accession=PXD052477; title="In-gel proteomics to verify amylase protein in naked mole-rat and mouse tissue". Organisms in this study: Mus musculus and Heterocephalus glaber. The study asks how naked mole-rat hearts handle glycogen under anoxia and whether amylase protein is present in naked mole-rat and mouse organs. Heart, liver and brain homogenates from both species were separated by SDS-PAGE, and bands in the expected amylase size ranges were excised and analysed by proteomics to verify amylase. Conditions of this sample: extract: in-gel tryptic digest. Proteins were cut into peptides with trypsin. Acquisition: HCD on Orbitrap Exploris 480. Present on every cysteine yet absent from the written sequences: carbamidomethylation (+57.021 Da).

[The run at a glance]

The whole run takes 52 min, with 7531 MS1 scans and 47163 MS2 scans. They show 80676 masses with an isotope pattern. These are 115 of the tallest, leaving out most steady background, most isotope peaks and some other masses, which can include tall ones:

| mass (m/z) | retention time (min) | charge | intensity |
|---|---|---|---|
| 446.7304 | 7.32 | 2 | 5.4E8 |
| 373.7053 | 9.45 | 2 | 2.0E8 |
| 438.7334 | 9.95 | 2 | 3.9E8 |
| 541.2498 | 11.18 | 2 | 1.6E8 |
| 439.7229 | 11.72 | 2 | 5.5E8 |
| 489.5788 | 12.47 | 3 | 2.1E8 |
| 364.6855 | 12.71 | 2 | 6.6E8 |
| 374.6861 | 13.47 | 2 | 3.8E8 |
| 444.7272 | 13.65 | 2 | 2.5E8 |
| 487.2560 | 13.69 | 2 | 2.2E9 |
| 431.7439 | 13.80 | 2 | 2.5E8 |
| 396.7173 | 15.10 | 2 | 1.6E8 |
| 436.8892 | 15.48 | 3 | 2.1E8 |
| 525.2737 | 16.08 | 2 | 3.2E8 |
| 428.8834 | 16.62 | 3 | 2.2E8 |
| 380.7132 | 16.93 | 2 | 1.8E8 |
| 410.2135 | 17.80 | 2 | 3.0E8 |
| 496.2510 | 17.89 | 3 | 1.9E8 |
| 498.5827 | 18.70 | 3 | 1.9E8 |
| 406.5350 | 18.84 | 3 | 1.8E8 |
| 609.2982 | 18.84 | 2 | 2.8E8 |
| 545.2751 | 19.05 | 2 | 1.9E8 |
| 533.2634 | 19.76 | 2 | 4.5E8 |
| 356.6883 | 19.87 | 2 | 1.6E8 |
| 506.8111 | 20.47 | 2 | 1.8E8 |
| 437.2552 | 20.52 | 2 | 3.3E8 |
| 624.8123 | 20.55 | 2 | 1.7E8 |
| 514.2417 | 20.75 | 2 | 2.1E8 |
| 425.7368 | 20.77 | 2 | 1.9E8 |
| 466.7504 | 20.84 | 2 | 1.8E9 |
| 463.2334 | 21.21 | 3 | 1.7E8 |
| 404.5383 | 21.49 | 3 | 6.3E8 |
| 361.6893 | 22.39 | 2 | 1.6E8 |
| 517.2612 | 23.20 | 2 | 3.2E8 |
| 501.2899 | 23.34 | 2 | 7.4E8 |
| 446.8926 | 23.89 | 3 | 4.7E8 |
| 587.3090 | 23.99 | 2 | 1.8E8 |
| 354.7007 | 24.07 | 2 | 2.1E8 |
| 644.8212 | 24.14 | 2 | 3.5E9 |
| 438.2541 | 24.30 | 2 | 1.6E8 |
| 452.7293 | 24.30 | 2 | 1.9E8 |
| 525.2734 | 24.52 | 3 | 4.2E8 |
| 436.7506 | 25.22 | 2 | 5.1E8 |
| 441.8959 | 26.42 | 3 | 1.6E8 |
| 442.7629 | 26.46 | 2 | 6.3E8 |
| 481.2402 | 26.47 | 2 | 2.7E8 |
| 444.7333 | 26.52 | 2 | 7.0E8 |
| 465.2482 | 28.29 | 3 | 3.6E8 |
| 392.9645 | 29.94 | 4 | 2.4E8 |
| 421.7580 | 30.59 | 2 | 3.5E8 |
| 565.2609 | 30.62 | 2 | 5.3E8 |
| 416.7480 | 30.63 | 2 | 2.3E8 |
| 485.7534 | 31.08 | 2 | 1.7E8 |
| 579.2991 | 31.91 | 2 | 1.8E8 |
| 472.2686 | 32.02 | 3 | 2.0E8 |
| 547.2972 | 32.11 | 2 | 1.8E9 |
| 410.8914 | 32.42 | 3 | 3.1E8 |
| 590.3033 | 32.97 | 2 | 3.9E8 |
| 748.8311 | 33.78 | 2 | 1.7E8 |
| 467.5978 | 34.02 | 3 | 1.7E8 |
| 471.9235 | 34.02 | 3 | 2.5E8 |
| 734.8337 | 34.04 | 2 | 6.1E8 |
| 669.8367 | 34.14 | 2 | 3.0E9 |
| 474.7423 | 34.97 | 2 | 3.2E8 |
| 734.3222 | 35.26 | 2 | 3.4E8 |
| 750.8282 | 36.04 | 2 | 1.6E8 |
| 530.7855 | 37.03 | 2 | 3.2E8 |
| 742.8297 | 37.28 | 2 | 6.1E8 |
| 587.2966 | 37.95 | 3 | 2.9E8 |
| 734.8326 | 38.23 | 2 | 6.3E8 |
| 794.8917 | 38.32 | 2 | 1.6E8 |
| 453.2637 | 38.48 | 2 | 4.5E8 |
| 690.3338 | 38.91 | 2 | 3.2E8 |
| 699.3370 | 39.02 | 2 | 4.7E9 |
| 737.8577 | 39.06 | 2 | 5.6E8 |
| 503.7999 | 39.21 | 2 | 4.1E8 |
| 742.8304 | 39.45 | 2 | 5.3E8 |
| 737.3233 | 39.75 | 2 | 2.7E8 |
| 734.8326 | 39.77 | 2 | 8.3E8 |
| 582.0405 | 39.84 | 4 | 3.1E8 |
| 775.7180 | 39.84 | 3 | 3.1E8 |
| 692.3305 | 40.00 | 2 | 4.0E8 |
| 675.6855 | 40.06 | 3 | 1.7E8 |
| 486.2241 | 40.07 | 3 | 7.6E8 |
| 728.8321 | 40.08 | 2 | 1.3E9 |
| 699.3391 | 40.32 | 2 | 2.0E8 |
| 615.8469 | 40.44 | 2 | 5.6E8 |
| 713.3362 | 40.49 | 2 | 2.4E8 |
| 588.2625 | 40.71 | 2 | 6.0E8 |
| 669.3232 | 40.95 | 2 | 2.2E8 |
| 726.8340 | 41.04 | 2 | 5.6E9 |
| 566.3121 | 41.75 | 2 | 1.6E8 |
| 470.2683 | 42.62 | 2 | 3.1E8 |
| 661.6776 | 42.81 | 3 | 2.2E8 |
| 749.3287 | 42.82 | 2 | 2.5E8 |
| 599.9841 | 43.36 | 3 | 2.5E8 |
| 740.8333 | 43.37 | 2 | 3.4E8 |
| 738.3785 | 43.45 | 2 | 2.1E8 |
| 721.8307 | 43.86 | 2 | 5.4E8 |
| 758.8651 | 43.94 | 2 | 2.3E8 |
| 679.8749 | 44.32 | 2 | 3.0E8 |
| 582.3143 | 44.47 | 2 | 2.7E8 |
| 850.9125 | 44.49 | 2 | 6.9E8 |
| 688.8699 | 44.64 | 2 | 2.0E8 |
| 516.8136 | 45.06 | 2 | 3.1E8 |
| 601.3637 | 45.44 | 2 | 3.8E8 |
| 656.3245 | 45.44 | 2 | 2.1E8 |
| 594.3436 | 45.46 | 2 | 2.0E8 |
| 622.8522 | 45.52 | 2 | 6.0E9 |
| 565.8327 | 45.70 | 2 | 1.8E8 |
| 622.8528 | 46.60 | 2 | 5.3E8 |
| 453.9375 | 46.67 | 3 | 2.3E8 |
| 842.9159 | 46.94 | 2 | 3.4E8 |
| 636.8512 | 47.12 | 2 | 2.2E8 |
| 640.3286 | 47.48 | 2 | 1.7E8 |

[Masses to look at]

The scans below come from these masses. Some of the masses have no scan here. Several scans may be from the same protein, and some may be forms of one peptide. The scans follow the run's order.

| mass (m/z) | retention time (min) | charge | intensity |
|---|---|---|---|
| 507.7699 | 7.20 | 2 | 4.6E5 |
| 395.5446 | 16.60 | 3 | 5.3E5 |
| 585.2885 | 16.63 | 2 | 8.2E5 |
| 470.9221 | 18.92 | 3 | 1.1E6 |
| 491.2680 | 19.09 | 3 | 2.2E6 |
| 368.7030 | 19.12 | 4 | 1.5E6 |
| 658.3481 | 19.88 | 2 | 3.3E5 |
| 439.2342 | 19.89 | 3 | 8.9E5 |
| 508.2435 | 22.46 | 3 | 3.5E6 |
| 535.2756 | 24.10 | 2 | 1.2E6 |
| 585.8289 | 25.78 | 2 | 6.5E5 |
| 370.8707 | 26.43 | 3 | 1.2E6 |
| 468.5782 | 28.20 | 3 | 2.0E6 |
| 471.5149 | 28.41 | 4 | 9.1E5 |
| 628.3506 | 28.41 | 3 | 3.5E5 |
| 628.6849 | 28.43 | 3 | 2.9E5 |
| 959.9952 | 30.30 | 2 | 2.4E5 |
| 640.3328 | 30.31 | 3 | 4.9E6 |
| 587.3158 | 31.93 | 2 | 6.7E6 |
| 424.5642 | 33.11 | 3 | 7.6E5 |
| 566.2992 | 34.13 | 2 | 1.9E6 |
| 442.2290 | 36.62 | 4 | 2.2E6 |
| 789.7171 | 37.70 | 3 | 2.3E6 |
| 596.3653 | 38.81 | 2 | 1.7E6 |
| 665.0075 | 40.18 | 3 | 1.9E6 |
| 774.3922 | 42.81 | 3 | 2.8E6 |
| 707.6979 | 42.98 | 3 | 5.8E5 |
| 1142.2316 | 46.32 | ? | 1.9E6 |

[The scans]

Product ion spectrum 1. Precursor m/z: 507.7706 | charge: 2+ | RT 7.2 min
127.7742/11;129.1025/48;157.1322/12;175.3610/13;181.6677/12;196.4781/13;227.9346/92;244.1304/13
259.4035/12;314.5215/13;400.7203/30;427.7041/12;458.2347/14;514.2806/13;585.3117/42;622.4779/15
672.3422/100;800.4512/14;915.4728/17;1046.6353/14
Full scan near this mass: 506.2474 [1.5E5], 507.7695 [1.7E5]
Top hit: VDKSAANGPR 0.99
Protein: Phenylalanine--tRNA ligase alpha subunit (Farsa, A0AAX6QFI4, Heterocephalus glaber)
Annotated peaks: 244.13 is int DK, 400.72 is y8^2, 458.23 is y9^2, 514.28 is y5, 585.31 is y6, 672.34 is y7, 800.45 is y8, 915.47 is y9

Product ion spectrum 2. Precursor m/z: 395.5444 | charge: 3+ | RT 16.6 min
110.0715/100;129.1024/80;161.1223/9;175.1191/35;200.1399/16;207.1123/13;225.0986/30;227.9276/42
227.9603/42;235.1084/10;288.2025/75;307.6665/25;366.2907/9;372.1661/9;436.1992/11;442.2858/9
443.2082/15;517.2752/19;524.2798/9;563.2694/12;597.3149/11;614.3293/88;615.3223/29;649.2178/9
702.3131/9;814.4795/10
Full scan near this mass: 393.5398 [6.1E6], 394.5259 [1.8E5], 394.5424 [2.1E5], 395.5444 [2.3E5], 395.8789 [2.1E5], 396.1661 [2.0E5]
Top hit: HSFAKPNDIR 0.99
Protein: tRNA(His) guanylyltransferase (Thg1l, G5BKW7, Heterocephalus glaber)
Annotated peaks: 110.07 is immonium H, 175.12 is y1, 200.14 is int AK, 207.11 is int SF-CO, 225.10 is b2, 235.11 is int SF, 288.20 is y2, 307.67 is y5^2, 372.17 is b3, 443.21 is b4, 517.28 is y4, 524.28 is y9^2, 614.33 is y5

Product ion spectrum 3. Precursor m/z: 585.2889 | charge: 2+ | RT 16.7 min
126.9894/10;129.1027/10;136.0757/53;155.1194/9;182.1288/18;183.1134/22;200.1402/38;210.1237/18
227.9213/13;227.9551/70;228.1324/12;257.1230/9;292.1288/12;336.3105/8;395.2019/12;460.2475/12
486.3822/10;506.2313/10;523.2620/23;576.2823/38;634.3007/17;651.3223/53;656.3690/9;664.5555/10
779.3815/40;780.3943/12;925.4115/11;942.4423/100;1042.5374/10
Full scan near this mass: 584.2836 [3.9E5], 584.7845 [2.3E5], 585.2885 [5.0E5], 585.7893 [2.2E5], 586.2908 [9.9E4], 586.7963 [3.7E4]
Top hit: QVYQQQYGR 0.99
Protein: Annexin (ANXA4, A0A0P6JGA5, Heterocephalus glaber)
Annotated peaks: 136.08 is immonium Y, 200.14 is a2, 210.12 is b2-H2O, 228.13 is b2, 257.12 is int QQ, 292.13 is int YQ, 395.20 is y3, 506.23 is y4-NH3, 523.26 is y4, 576.28 is prec-H2O^2, 634.30 is y5-NH3, 651.32 is y5, 779.38 is y6, 925.41 is y7-NH3, 942.44 is y7

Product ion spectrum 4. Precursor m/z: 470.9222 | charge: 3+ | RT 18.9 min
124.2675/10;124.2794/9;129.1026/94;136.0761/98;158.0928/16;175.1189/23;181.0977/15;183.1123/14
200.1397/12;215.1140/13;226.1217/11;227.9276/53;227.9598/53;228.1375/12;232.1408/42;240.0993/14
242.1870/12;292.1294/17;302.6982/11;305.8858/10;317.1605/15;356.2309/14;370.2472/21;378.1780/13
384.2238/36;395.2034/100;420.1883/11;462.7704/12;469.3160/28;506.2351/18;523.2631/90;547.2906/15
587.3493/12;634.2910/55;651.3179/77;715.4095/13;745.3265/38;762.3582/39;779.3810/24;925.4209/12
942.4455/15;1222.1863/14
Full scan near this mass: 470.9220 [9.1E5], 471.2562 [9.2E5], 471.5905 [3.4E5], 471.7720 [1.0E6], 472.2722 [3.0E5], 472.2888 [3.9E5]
Relative to scan 3, this peptide measures about 241.18 Da heavier. Shared peaks include that scan's y3, y4, y5, y6 and y7. Shifted by that mass: that scan's b2 to 469.32 (b4 here).
Top hit: IKQVYQQQYGR 0.98
Protein: Annexin (ANXA4, A0A0P6JGA5, Heterocephalus glaber)
Annotated peaks: 136.08 is immonium Y, 158.09 is y1-NH3, 175.12 is y1, 215.11 is y2-NH3, 232.14 is y2, 242.19 is b2, 292.13 is int YQ, 356.23 is int KQV, 370.25 is b3, 378.18 is y3-NH3, 395.20 is y3, 420.19 is int YQQ, 469.32 is b4, 506.24 is y4-NH3, 523.26 is y4, 634.29 is y5-NH3, 651.32 is y5, 762.36 is y6-NH3, 779.38 is y6, 925.42 is y7-NH3, 942.45 is y7

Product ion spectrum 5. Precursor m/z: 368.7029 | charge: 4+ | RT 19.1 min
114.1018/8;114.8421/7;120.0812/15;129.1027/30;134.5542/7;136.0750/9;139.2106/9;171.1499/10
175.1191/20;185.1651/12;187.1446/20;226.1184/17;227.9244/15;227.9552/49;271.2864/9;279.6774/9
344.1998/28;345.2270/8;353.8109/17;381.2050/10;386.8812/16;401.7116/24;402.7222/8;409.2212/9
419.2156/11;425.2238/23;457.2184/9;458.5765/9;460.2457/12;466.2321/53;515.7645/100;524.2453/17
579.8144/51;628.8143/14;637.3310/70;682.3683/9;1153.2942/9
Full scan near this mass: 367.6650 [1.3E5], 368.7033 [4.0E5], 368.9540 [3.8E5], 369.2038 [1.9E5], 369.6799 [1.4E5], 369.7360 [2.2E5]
Top hit: VVDKVEDEVQRR 0.99
Protein: Phenylalanine--tRNA ligase alpha subunit (Farsa, A0AAX6QFI4, Heterocephalus glaber)
Annotated peaks: 171.15 is a2, 175.12 is y1, 279.68 is y4^2, 344.20 is y5^2, 386.88 is y9^3, 401.71 is y6^2, 425.22 is y10^3, 466.23 is y7^2, 515.76 is y8^2, 579.81 is y9^2, 628.81 is y10-NH3^2, 637.33 is y10^2

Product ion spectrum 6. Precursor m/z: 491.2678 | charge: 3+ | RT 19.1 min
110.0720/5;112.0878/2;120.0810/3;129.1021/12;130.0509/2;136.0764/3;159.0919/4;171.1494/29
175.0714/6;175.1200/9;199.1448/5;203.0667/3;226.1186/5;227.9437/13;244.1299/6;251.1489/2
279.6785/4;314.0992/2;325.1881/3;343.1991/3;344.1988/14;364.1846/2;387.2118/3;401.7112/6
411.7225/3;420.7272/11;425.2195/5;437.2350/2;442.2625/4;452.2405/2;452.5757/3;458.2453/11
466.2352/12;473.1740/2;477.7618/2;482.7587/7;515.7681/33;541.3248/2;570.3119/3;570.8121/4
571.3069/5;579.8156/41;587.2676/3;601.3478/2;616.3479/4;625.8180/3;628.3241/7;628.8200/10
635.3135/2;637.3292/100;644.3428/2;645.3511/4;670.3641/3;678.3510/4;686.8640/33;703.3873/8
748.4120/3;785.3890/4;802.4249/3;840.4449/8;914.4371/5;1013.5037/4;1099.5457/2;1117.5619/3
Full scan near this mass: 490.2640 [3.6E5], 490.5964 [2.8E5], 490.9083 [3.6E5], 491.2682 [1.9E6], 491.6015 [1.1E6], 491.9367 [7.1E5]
The same neutral mass as scan 5, in a different charge state and at about the same time. The peaks in common include scan 5's y4^2, y5^2, y6^2, y7^2, y8^2, y9^2, y10^2 and y10^3.
Top hit: VVDKVEDEVQRR 0.99
Protein: Phenylalanine--tRNA ligase alpha subunit (Farsa, A0AAX6QFI4, Heterocephalus glaber)
Annotated peaks: 112.09 is immonium R-NH3, 171.15 is a2, 175.12 is y1, 199.14 is b2, 244.13 is int DK, 279.68 is y4^2, 343.20 is int VDK, 344.20 is y5^2, 401.71 is y6^2, 425.22 is y10^3, 442.26 is b4, 458.25 is y11^3, 466.24 is y7^2, 515.77 is y8^2, 541.32 is b5, 570.81 is y9-H2O^2, 571.31 is y9-NH3^2, 579.82 is y9^2, 628.32 is y10-H2O^2, 628.82 is y10-NH3^2, 637.33 is y10^2, 670.36 is b6, 678.35 is y11-NH3^2, 686.86 is y11^2, 785.39 is b7, 802.42 is y6, 914.44 is b8, 1013.50 is b9

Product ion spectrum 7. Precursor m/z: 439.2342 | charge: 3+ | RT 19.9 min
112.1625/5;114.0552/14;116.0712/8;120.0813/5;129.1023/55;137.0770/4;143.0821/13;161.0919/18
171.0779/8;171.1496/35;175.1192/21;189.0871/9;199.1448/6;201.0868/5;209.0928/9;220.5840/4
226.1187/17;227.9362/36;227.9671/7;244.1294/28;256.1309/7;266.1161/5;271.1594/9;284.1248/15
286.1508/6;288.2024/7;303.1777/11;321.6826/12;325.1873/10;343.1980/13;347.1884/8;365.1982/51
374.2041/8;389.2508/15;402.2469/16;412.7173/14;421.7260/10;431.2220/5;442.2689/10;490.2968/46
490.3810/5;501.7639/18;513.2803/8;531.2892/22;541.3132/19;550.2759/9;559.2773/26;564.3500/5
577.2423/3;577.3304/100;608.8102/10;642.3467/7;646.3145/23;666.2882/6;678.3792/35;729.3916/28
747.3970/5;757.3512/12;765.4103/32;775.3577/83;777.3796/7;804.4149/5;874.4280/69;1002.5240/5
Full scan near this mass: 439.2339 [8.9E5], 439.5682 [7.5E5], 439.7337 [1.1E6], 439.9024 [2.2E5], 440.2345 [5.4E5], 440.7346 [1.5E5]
Relative to scan 6, this peptide measures about 156.10 Da lighter. Recurring here: that scan's b2, b4 and y1. Shifted by that mass, divided by the ion's charge: that scan's y6 to 646.31 (y5 here), y9^2 to 501.76 (y8^2 here), y10^2 to 559.28 (y9^2 here), y11^2 to 608.81 (y10^2 here).
Top hit: VVDKVEDEVQR 0.99
Protein: Phenylalanine--tRNA ligase alpha subunit (Farsa, A0AAX6QFI4, Heterocephalus glaber)
Annotated peaks: 171.15 is a2, 175.12 is y1, 199.14 is b2, 286.15 is y2-NH3, 303.18 is y2, 343.20 is int VDK, 402.25 is y3, 442.27 is b4, 501.76 is y8^2, 513.28 is y4-H2O, 531.29 is y4, 550.28 is y9-H2O^2, 559.28 is y9^2, 608.81 is y10^2, 646.31 is y5, 757.35 is y6-H2O, 775.36 is y6, 874.43 is y7, 1002.52 is y8

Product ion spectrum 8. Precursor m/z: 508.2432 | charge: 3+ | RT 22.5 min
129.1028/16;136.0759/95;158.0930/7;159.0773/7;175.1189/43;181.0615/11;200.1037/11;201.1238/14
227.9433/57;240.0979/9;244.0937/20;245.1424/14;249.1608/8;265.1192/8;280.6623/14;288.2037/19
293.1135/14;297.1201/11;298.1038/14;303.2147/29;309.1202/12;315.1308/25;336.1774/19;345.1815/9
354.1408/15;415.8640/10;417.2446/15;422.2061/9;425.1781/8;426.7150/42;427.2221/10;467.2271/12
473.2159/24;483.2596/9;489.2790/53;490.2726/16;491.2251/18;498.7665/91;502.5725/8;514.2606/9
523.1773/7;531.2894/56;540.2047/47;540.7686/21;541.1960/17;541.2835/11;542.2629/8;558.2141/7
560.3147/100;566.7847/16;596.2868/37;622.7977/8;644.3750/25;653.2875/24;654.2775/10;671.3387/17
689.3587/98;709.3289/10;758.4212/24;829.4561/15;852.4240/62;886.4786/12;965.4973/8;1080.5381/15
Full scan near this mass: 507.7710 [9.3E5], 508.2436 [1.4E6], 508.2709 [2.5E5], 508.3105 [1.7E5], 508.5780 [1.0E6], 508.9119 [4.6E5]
Top hit: QDAQDLYEAGEKR 0.99
Protein: Annexin (ANXA4, A0A0P6JGA5, Heterocephalus glaber)
Annotated peaks: 136.08 is immonium Y, 158.09 is y1-NH3, 175.12 is y1, 200.10 is int AQ, 244.09 is b2, 245.14 is y4^2, 265.12 is int YE-CO, 280.66 is y5^2, 293.11 is int YE, 297.12 is b3-H2O, 298.10 is b3-NH3, 303.21 is y2, 315.13 is b3, 336.18 is y6-H2O^2, 345.18 is y6^2, 425.18 is b4-H2O, 426.72 is y7^2, 483.26 is y8^2, 489.28 is y4, 502.57 is prec-NH3^3, 540.20 is b5-H2O, 540.77 is y9^2, 541.20 is b5-NH3, 558.21 is b5, 560.31 is y5, 596.29 is y10-NH3^2, 653.29 is b6-H2O, 654.28 is b6-NH3, 689.36 is y6, 852.42 is y7, 965.50 is y8, 1080.54 is y9
Probably co-isolated: QGANINEIR (2+), giving 288.20 is y2, 417.24 is y3, 531.29 is y4, 644.38 is y5, 758.42 is y6, 829.46 is y7, 886.48 is y8

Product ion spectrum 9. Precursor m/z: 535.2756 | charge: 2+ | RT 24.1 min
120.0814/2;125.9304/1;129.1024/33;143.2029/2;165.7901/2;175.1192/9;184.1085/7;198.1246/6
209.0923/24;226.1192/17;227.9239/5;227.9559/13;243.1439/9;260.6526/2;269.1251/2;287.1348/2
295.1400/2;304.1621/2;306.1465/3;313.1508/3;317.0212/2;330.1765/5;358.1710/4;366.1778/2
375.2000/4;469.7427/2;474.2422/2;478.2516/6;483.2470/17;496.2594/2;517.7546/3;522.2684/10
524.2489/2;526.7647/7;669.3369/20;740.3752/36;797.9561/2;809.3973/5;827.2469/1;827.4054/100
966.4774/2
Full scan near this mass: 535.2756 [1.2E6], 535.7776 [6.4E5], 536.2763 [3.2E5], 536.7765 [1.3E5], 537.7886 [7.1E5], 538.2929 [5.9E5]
Top hit: NKSAFFAER 0.99
Protein: Annexin (ANXA4, A0A0P6JGA5, Heterocephalus glaber)
Annotated peaks: 120.08 is immonium F, 175.12 is y1, 226.12 is b2-NH3, 243.14 is b2, 287.13 is y2-NH3, 304.16 is y2, 306.15 is int SAF, 313.15 is b3-NH3, 330.18 is b3, 358.17 is y3-NH3, 375.20 is y3, 469.74 is y8-NH3^2, 478.25 is y8^2, 522.27 is y4, 526.76 is prec-NH3^2, 669.34 is y5, 740.38 is y6, 809.40 is y7-H2O, 827.41 is y7

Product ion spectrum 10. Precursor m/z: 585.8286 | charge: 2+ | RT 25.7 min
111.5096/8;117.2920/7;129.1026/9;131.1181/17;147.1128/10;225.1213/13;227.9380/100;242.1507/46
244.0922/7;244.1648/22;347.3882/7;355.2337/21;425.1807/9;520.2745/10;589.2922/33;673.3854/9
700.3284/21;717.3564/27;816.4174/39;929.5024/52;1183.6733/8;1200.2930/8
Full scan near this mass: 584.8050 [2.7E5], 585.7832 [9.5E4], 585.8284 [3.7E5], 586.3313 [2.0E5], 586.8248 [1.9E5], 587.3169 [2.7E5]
Top hit: LQLVQGGQAEK 0.99
Protein: Phenylalanine--tRNA ligase alpha subunit (Farsa, A0AAX6QFI4, Heterocephalus glaber)
Annotated peaks: 129.10 is y1-H2O, 147.11 is y1, 225.12 is b2-NH3, 242.15 is b2, 355.23 is b3, 520.27 is y10-H2O^2, 589.29 is y6, 700.33 is y7-NH3, 717.36 is y7, 816.42 is y8, 929.50 is y9

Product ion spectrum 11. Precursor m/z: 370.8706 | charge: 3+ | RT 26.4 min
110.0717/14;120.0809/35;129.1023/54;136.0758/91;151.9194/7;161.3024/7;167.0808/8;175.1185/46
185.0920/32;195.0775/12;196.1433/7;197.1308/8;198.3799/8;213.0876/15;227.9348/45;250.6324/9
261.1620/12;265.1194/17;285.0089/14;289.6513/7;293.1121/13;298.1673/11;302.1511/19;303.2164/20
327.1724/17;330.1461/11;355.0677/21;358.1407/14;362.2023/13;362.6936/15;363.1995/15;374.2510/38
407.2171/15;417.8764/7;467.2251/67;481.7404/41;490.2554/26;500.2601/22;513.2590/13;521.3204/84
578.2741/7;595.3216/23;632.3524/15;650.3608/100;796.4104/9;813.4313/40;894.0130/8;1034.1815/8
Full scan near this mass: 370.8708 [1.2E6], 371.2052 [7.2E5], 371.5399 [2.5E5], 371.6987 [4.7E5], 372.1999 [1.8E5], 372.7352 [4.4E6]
Top hit: VPTFAYEKR 0.70; else something else 0.30
Protein: Fer3-like protein (Ferd3l, Q923Z4, Mus musculus), if the peptide is right
Annotated peaks: 120.08 is immonium F, 136.08 is immonium Y, 175.12 is y1, 197.13 is b2, 289.65 is y4-NH3^2, 298.17 is y4^2, 303.22 is y2, 407.22 is y6^2, 595.32 is y4, 796.41 is y6-NH3, 813.43 is y6

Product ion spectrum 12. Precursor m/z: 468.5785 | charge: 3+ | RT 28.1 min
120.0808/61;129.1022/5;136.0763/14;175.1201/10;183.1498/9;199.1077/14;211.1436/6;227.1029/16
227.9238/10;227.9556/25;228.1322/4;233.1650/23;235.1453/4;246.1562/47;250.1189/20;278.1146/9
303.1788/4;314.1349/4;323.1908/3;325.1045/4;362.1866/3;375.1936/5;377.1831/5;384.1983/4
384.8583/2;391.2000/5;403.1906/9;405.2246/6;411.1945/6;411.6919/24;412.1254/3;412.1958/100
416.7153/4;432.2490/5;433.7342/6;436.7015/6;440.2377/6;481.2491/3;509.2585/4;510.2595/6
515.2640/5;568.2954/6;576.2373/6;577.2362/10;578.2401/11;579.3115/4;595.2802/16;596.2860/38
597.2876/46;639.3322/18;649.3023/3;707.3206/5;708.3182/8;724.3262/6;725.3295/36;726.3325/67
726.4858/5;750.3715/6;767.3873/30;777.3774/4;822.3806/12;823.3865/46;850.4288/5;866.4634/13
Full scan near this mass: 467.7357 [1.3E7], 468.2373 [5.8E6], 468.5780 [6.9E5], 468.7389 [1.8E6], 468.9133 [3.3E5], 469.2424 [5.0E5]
Top hit: FLNYVQAQHQR 0.99
Protein: 2-methoxy-6-polyprenyl-1,4-benzoquinol methylase, mitochondrial (Coq5, G5B770, Heterocephalus glaber)
Annotated peaks: 120.08 is immonium F, 136.08 is immonium Y, 175.12 is y1, 233.17 is a2, 303.18 is y2, 377.18 is int NYV, 384.20 is y6^2, 391.20 is int LNY, 433.73 is y7^2, 440.24 is y3, 515.26 is y8^2, 568.30 is y4, 639.33 is y5, 750.37 is y6-NH3, 767.39 is y6, 866.46 is y7

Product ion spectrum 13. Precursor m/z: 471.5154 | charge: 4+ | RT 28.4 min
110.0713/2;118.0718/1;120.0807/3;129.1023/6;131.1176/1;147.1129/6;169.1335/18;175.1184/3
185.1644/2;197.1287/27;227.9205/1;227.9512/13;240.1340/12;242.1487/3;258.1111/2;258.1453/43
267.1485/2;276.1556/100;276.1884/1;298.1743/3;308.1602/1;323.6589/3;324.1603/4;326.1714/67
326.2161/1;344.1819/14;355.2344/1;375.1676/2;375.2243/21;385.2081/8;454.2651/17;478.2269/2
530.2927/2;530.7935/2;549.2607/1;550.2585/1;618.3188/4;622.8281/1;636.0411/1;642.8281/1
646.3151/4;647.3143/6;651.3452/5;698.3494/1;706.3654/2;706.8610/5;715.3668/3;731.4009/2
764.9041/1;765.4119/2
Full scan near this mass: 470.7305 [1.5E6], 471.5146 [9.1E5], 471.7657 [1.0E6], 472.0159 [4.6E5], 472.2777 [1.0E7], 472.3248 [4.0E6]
Top hit: LQLVQGGQAEKLGEKER 0.90
Protein: Phenylalanine--tRNA ligase alpha subunit (Farsa, A0AAX6QFI4, Heterocephalus glaber)
Annotated peaks: 175.12 is y1, 242.15 is b2, 355.23 is b3, 530.29 is y9^2, 530.79 is y9^2+i, 618.32 is y5, 622.83 is y11^2, 642.83 is y12-NH3^2, 651.35 is y12^2, 706.37 is y13-H2O^2, 706.86 is y13-NH3^2, 715.37 is y13^2, 731.40 is y6, 764.90 is y14^2, 765.41 is y14^2+i

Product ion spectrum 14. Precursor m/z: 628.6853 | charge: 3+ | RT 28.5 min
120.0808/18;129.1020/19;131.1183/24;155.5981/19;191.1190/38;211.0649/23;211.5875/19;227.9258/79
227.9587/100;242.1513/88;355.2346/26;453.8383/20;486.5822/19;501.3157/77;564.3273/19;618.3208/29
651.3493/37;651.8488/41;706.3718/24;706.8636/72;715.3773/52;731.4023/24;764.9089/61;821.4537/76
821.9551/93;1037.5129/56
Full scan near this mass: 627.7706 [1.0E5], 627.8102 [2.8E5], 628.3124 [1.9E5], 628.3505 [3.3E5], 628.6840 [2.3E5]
Top hit: LQLVQGGQAEKLGEKER isolated at M+1 0.90
Protein: Phenylalanine--tRNA ligase alpha subunit (Farsa, A0AAX6QFI4, Heterocephalus glaber)
Annotated peaks: 242.15 is b2, 355.23 is b3, 618.32 is y5, 651.35 is y12^2, 651.85 is y12^2+i, 706.37 is y13-H2O^2, 706.86 is y13-NH3^2, 715.38 is y13^2, 731.40 is y6, 764.91 is y14^2, 821.45 is y15^2, 821.96 is y15^2+i

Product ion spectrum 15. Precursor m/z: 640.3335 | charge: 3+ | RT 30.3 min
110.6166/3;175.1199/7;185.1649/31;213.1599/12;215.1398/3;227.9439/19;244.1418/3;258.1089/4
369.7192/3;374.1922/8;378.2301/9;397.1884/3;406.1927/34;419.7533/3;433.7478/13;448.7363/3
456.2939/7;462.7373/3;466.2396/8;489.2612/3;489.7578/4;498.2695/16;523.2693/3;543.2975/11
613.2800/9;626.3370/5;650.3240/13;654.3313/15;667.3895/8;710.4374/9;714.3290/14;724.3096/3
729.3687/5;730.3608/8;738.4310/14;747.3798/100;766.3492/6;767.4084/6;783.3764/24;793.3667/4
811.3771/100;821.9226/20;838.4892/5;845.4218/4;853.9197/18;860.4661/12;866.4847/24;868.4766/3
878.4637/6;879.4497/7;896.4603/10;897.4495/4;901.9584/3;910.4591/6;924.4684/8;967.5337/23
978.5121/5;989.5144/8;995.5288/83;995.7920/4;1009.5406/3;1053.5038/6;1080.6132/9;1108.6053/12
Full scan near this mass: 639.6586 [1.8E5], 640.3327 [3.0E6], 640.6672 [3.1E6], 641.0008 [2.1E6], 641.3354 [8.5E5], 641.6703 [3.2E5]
Top hit: VLSRPNAQELPTM(ox)YQR 0.99
Protein: Prohibitin (PHB2, A0A0N8EUM0, Heterocephalus glaber)
Annotated peaks: 175.12 is y1, 185.16 is a2, 213.16 is b2, 244.14 is int SR, 258.11 is int QE, 369.72 is b7^2, 374.19 is y6-CH4SO^2, 397.19 is y6-H2O^2, 406.19 is y6^2, 433.75 is b8^2, 456.29 is b4, 462.74 is y7^2, 466.24 is y3, 489.26 is b9-H2O^2, 489.76 is b9-NH3^2, 498.27 is b9^2, 613.28 is y4, 650.32 is y5-CH4SO, 667.39 is b6, 710.44 is a7, 714.33 is y5, 738.43 is b7, 747.38 is y6-CH4SO, 793.37 is y6-H2O, 811.38 is y6, 821.92 is y14-CH4SO^2, 838.49 is a8, 853.92 is y14^2, 860.47 is y7-CH4SO, 866.48 is b8, 878.46 is y15-CH4SO^2, 901.96 is y15-NH3^2, 910.46 is y15^2, 924.47 is y7, 967.53 is a9, 978.51 is b9-NH3, 995.53 is b9, 1053.50 is y8, 1080.61 is a10, 1108.61 is b10

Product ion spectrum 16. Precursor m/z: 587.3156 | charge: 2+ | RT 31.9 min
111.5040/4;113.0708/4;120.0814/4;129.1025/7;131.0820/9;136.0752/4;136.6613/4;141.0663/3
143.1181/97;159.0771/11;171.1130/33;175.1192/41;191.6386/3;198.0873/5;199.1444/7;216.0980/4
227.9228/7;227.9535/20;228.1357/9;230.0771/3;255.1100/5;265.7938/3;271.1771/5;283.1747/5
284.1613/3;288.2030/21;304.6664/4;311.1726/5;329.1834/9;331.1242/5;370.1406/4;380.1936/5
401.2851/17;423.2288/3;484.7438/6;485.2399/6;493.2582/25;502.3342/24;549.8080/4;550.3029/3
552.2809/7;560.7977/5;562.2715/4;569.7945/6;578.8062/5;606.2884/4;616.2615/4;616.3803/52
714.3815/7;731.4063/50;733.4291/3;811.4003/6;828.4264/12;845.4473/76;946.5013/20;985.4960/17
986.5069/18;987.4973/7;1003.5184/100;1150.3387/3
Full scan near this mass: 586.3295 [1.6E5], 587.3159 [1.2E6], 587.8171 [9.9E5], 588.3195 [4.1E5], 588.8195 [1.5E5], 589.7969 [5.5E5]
Top hit: GLGTNDNTLIR 0.99
Protein: Annexin (ANXA4, A0A0P6JGA5, Heterocephalus glaber)
Annotated peaks: 131.08 is int GT-CO, 141.07 is int GT-H2O, 143.12 is a2, 159.08 is int GT, 171.11 is b2, 175.12 is y1, 198.09 is int TN-H2O, 216.10 is int TN, 228.14 is b3, 230.08 is int ND, 271.18 is y2-NH3, 288.20 is y2, 311.17 is b4-H2O, 329.18 is b4, 331.12 is int TND, 401.29 is y3, 423.23 is y7^2, 493.26 is y9-H2O^2, 502.33 is y4, 549.81 is y10-H2O^2, 578.81 is prec-NH3^2, 616.38 is y5, 714.38 is y6-NH3, 731.41 is y6, 828.43 is y7-NH3, 845.45 is y7, 946.50 is y8, 985.50 is y9-H2O, 986.51 is y9-H2O+i, 1003.52 is y9

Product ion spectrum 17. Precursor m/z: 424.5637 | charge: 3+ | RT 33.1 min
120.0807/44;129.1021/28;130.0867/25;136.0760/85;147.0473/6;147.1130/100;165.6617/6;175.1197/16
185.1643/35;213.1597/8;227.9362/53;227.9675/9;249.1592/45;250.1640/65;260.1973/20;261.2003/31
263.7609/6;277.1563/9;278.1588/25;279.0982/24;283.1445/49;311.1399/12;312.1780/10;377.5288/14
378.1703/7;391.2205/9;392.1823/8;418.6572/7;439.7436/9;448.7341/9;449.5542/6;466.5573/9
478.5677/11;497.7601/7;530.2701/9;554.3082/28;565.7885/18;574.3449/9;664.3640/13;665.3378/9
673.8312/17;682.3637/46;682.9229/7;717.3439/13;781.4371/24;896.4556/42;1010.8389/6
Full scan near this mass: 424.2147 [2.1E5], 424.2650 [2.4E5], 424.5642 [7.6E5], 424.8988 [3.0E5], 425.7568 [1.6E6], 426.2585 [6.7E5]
Top hit: VLYDVQELHR 0.99
Protein: Annexin (ANXA4, A0A0P6JGA5, Heterocephalus glaber)
Annotated peaks: 136.08 is immonium Y, 175.12 is y1, 185.16 is a2, 213.16 is b2, 312.18 is y2, 391.22 is y6^2, 392.18 is int LYD, 448.73 is y7^2, 530.27 is y8^2, 554.31 is y4, 664.36 is y5-H2O, 665.34 is y5-NH3, 682.36 is y5, 781.44 is y6, 896.46 is y7

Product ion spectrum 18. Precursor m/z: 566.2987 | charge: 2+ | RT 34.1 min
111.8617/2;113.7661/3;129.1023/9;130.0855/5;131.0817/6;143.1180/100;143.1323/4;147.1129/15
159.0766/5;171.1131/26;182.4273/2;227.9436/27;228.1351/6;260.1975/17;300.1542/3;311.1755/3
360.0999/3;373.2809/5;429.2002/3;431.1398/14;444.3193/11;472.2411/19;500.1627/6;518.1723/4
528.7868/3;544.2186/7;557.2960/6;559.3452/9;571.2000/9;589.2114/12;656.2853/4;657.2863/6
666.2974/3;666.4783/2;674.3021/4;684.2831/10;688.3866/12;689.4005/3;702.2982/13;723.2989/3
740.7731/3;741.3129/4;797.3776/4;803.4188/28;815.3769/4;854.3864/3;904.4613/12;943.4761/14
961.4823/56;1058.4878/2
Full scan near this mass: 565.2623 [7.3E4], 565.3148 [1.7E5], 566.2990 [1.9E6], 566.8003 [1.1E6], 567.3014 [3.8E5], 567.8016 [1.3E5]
Top hit: GLGTDEDAIIK 0.99
Protein: Annexin (ANXA4, A0A0P6JGA5, Heterocephalus glaber)
Annotated peaks: 129.10 is y1-H2O, 130.09 is y1-NH3, 131.08 is int GT-CO, 143.12 is a2, 147.11 is y1, 159.08 is int GT, 171.11 is b2, 228.14 is b3, 260.20 is y2, 300.15 is int DAI, 311.18 is b4-H2O, 373.28 is y3, 429.20 is int EDAI, 431.14 is int DEDA, 444.32 is y4, 472.24 is y9-H2O^2, 528.79 is y10-H2O^2, 557.30 is prec-H2O^2, 559.35 is y5, 688.39 is y6, 741.31 is b8-H2O, 803.42 is y7, 854.39 is b9-H2O, 904.46 is y8, 943.48 is y9-H2O, 961.48 is y9

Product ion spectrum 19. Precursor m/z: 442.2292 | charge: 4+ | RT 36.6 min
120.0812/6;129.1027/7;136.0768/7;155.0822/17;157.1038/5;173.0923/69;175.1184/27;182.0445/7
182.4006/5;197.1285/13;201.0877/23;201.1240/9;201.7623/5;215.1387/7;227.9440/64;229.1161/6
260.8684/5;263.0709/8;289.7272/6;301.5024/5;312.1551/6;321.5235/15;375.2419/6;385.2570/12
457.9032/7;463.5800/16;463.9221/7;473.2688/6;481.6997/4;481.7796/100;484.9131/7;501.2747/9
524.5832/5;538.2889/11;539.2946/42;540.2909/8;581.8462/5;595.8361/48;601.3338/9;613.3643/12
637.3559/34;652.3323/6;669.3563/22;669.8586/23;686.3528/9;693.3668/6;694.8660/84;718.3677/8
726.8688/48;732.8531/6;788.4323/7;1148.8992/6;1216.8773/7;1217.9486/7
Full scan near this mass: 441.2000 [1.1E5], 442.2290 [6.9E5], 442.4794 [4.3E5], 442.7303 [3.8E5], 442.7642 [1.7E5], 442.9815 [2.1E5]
Top hit: AEIDM(ox)LDIRENFKR 0.99
Protein: Annexin (ANXA4, A0A0P6JGA5, Heterocephalus glaber)
Annotated peaks: 120.08 is immonium F, 173.09 is a2, 175.12 is y1, 201.09 is b2, 263.07 is int DM(ox), 321.52 is y7^3, 473.27 is y7-NH3^2, 481.78 is y7^2, 484.91 is y11^3, 539.29 is y8^2, 595.84 is y9^2, 637.36 is y10-CH4SO^2, 669.36 is y10^2, 669.86 is y10^2+i, 693.37 is y5, 694.87 is y11-CH4SO^2, 726.87 is y11^2

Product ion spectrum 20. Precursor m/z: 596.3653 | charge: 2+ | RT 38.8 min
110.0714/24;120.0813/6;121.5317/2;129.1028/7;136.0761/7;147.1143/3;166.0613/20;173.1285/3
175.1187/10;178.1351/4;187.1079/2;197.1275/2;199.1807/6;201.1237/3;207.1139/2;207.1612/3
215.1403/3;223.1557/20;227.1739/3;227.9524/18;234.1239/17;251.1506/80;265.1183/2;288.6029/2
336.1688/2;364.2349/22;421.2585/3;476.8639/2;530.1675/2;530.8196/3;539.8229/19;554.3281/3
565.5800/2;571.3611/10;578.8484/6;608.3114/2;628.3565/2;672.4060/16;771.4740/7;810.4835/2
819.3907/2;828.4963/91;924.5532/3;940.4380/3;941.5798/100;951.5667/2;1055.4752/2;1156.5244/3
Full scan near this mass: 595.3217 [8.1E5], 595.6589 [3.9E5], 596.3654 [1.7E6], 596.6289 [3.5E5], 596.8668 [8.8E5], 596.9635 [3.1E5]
Top hit: LHLGVTPSVIR 0.50; else LHLGVTPSVLR 0.50
Leucine and isoleucine cannot be told apart here.
Protein: Tripeptidyl-peptidase 1 (Tpp1, O89023, Mus musculus)
Annotated peaks for the first candidate: 110.07 is immonium H, 173.13 is int VT-CO, 175.12 is y1, 187.11 is int SV, 201.12 is int VT, 223.16 is a2, 251.15 is b2, 364.23 is b3, 421.26 is b4, 530.82 is y10-H2O^2, 539.82 is y10^2, 554.33 is y5-NH3, 571.36 is y5, 672.41 is y6, 771.47 is y7, 810.48 is y8-H2O, 828.50 is y8, 924.55 is y9-NH3, 941.58 is y9

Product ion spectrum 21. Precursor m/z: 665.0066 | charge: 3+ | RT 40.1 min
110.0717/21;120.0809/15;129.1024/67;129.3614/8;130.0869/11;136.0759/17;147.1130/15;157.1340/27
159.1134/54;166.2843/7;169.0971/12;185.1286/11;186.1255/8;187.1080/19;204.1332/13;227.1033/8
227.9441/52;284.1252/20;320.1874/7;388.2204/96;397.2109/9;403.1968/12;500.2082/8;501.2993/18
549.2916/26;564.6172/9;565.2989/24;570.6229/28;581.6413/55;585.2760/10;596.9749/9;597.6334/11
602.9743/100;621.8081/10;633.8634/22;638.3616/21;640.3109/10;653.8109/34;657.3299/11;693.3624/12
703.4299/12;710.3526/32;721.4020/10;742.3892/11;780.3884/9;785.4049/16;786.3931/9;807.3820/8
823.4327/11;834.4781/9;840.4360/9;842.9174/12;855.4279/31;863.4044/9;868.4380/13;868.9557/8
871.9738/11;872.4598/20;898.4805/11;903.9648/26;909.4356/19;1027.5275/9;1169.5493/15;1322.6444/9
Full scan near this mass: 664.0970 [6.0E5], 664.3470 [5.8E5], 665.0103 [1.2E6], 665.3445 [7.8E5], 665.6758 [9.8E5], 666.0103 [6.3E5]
Top hit: SVPPEGLAQSELM(ox)HLPSGK 0.99
Protein: Phenylalanine--tRNA ligase alpha subunit (Farsa, A0AAX6QFI4, Heterocephalus glaber)
Annotated peaks: 110.07 is immonium H, 129.10 is y1-H2O, 130.09 is y1-NH3, 147.11 is y1, 159.11 is a2, 169.10 is b2-H2O, 186.13 is y2-H2O, 187.11 is b2, 204.13 is y2, 284.13 is int PEG, 388.22 is y4, 397.21 is int PEGL, 501.30 is y5, 565.30 is int PPEGLA, 570.62 is y16^3, 602.97 is y17^3, 621.81 is y11^2, 638.36 is y6, 657.33 is y12^2, 721.40 is y7-CH4SO, 742.39 is y14^2, 785.40 is y7, 823.43 is y16-CH4SO^2, 834.48 is y8-CH4SO, 842.92 is b16-H2O^2, 855.43 is y16^2, 898.48 is y8, 903.96 is y17^2, 1027.53 is y9

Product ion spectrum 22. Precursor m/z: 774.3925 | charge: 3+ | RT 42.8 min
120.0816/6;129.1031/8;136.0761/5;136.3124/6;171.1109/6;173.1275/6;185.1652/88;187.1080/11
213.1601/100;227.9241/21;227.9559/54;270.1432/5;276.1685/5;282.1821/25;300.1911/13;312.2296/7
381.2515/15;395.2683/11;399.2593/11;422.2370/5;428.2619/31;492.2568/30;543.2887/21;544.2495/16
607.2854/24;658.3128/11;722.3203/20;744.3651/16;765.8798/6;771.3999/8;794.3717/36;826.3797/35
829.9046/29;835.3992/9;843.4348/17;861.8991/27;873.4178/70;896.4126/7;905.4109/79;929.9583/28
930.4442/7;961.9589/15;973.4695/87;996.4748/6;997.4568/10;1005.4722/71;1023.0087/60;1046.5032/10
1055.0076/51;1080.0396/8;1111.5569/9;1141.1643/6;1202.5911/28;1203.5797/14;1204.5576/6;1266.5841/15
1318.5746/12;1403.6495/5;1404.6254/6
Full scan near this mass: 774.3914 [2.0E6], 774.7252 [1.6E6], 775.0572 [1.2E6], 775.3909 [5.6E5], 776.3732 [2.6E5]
Top hit: VLVSLSAGGRDPGNYLDDGLM(ox)R 0.99
Protein: Annexin (ANXA4, A0A0P6JGA5, Heterocephalus glaber)
Annotated peaks: 136.08 is immonium Y, 185.17 is a2, 187.11 is int VS, 213.16 is b2, 282.18 is int LVS-H2O, 300.19 is int LVS, 312.23 is b3, 381.25 is b4-H2O, 399.26 is b4, 428.26 is y4-CH4SO, 492.26 is y4, 543.29 is y5-CH4SO, 607.29 is y5, 658.31 is y6-CH4SO, 722.32 is y6, 771.40 is y7-CH4SO, 826.38 is y15^2, 829.90 is y16-CH4SO^2, 835.40 is y7, 861.90 is y16^2, 873.42 is y17-CH4SO^2, 896.41 is y17-H2O^2, 905.41 is y17^2, 929.96 is y18-CH4SO^2, 961.96 is y18^2, 973.47 is y19-CH4SO^2, 996.47 is y19-H2O^2, 1005.47 is y19^2, 1023.01 is y20-CH4SO^2, 1046.50 is y20-NH3^2, 1055.01 is y20^2, 1111.56 is y21^2, 1266.58 is y11

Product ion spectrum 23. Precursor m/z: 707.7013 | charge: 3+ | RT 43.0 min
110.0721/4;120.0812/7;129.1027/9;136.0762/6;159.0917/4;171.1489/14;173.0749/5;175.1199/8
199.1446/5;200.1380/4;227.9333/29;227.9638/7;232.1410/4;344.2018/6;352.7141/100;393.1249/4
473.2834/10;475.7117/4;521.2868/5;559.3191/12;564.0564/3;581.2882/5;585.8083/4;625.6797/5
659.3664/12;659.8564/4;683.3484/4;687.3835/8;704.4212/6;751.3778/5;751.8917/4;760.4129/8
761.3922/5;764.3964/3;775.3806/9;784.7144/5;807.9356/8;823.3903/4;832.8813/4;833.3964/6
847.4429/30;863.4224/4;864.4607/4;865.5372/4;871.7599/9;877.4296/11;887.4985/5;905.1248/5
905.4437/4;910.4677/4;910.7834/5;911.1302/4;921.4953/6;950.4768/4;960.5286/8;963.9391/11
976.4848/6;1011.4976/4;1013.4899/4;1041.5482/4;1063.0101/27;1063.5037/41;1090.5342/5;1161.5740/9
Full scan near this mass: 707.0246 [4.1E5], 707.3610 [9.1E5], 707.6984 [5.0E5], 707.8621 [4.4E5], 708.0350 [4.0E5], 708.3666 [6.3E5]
Top hit: VIHGNPSGVDNAISTWGGALR 0.99
Protein: Mevalonate kinase (MVK, G5BDR4, Heterocephalus glaber)
Annotated peaks: 110.07 is immonium H, 159.09 is immonium W, 175.12 is y1, 473.28 is y5, 521.29 is b5, 581.29 is b12^2, 659.37 is y6, 760.41 is y7, 847.44 is y8, 877.43 is y18-H2O^2, 960.53 is y9, 976.48 is b10, 1090.53 is b11, 1161.57 is b12

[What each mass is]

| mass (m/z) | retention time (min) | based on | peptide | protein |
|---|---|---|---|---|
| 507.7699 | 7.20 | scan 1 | VDKSAANGPR | Farsa |
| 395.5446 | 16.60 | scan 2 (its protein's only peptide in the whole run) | HSFAKPNDIR | Thg1l (rests on one peptide) |
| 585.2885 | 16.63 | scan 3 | QVYQQQYGR | ANXA4 |
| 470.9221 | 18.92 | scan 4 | IKQVYQQQYGR | ANXA4 |
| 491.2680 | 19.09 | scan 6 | VVDKVEDEVQRR | Farsa |
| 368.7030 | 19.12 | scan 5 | VVDKVEDEVQRR | Farsa |
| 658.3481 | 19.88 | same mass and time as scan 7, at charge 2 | VVDKVEDEVQR | Farsa |
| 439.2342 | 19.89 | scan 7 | VVDKVEDEVQR | Farsa |
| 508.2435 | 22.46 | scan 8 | QDAQDLYEAGEKR | ANXA4 |
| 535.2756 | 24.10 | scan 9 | NKSAFFAER | ANXA4 |
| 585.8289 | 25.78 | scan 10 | LQLVQGGQAEK | Farsa |
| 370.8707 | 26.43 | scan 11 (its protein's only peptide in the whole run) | VPTFAYEKR (uncertain) | Ferd3l, if the peptide is right (rests on one peptide) |
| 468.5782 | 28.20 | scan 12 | FLNYVQAQHQR | Coq5 |
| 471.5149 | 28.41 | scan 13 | LQLVQGGQAEKLGEKER | Farsa |
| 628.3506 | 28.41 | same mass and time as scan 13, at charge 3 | LQLVQGGQAEKLGEKER | Farsa |
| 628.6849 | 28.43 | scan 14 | LQLVQGGQAEKLGEKER isolated at M+1 | Farsa |
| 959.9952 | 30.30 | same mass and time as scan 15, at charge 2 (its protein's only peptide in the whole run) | VLSRPNAQELPTM(ox)YQR | PHB2 (rests on one peptide) |
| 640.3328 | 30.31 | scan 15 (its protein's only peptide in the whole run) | VLSRPNAQELPTM(ox)YQR | PHB2 (rests on one peptide) |
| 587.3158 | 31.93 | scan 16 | GLGTNDNTLIR | ANXA4 |
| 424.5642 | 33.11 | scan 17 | VLYDVQELHR | ANXA4 |
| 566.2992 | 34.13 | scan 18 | GLGTDEDAIIK | ANXA4 |
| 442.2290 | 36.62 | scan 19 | AEIDM(ox)LDIRENFKR | ANXA4 |
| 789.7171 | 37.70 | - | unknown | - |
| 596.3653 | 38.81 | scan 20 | LHLGVTPSVIR (I or L uncertain) | Tpp1 |
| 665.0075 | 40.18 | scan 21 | SVPPEGLAQSELM(ox)HLPSGK | Farsa |
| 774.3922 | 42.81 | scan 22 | VLVSLSAGGRDPGNYLDDGLM(ox)R | ANXA4 |
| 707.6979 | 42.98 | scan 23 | VIHGNPSGVDNAISTWGGALR | MVK |
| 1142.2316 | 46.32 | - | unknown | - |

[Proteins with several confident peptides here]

- Scans 1, 5, 6, 7, 10, 13, 14 and 21: 6 peptides of Phenylalanine--tRNA ligase alpha subunit (Farsa, A0AAX6QFI4, Heterocephalus glaber). These scans cover residues 83-101, 115-124 and 128-156 of its 504 residues.
- Scans 3, 4, 8, 9, 16, 17, 18, 19 and 22: 9 peptides of Annexin (ANXA4, A0A0P6JGA5, Heterocephalus glaber). These scans cover residues 31-41, 90-99, 126-136, 153-187, 247-255, 262-272 and 278-291 of its 321 residues.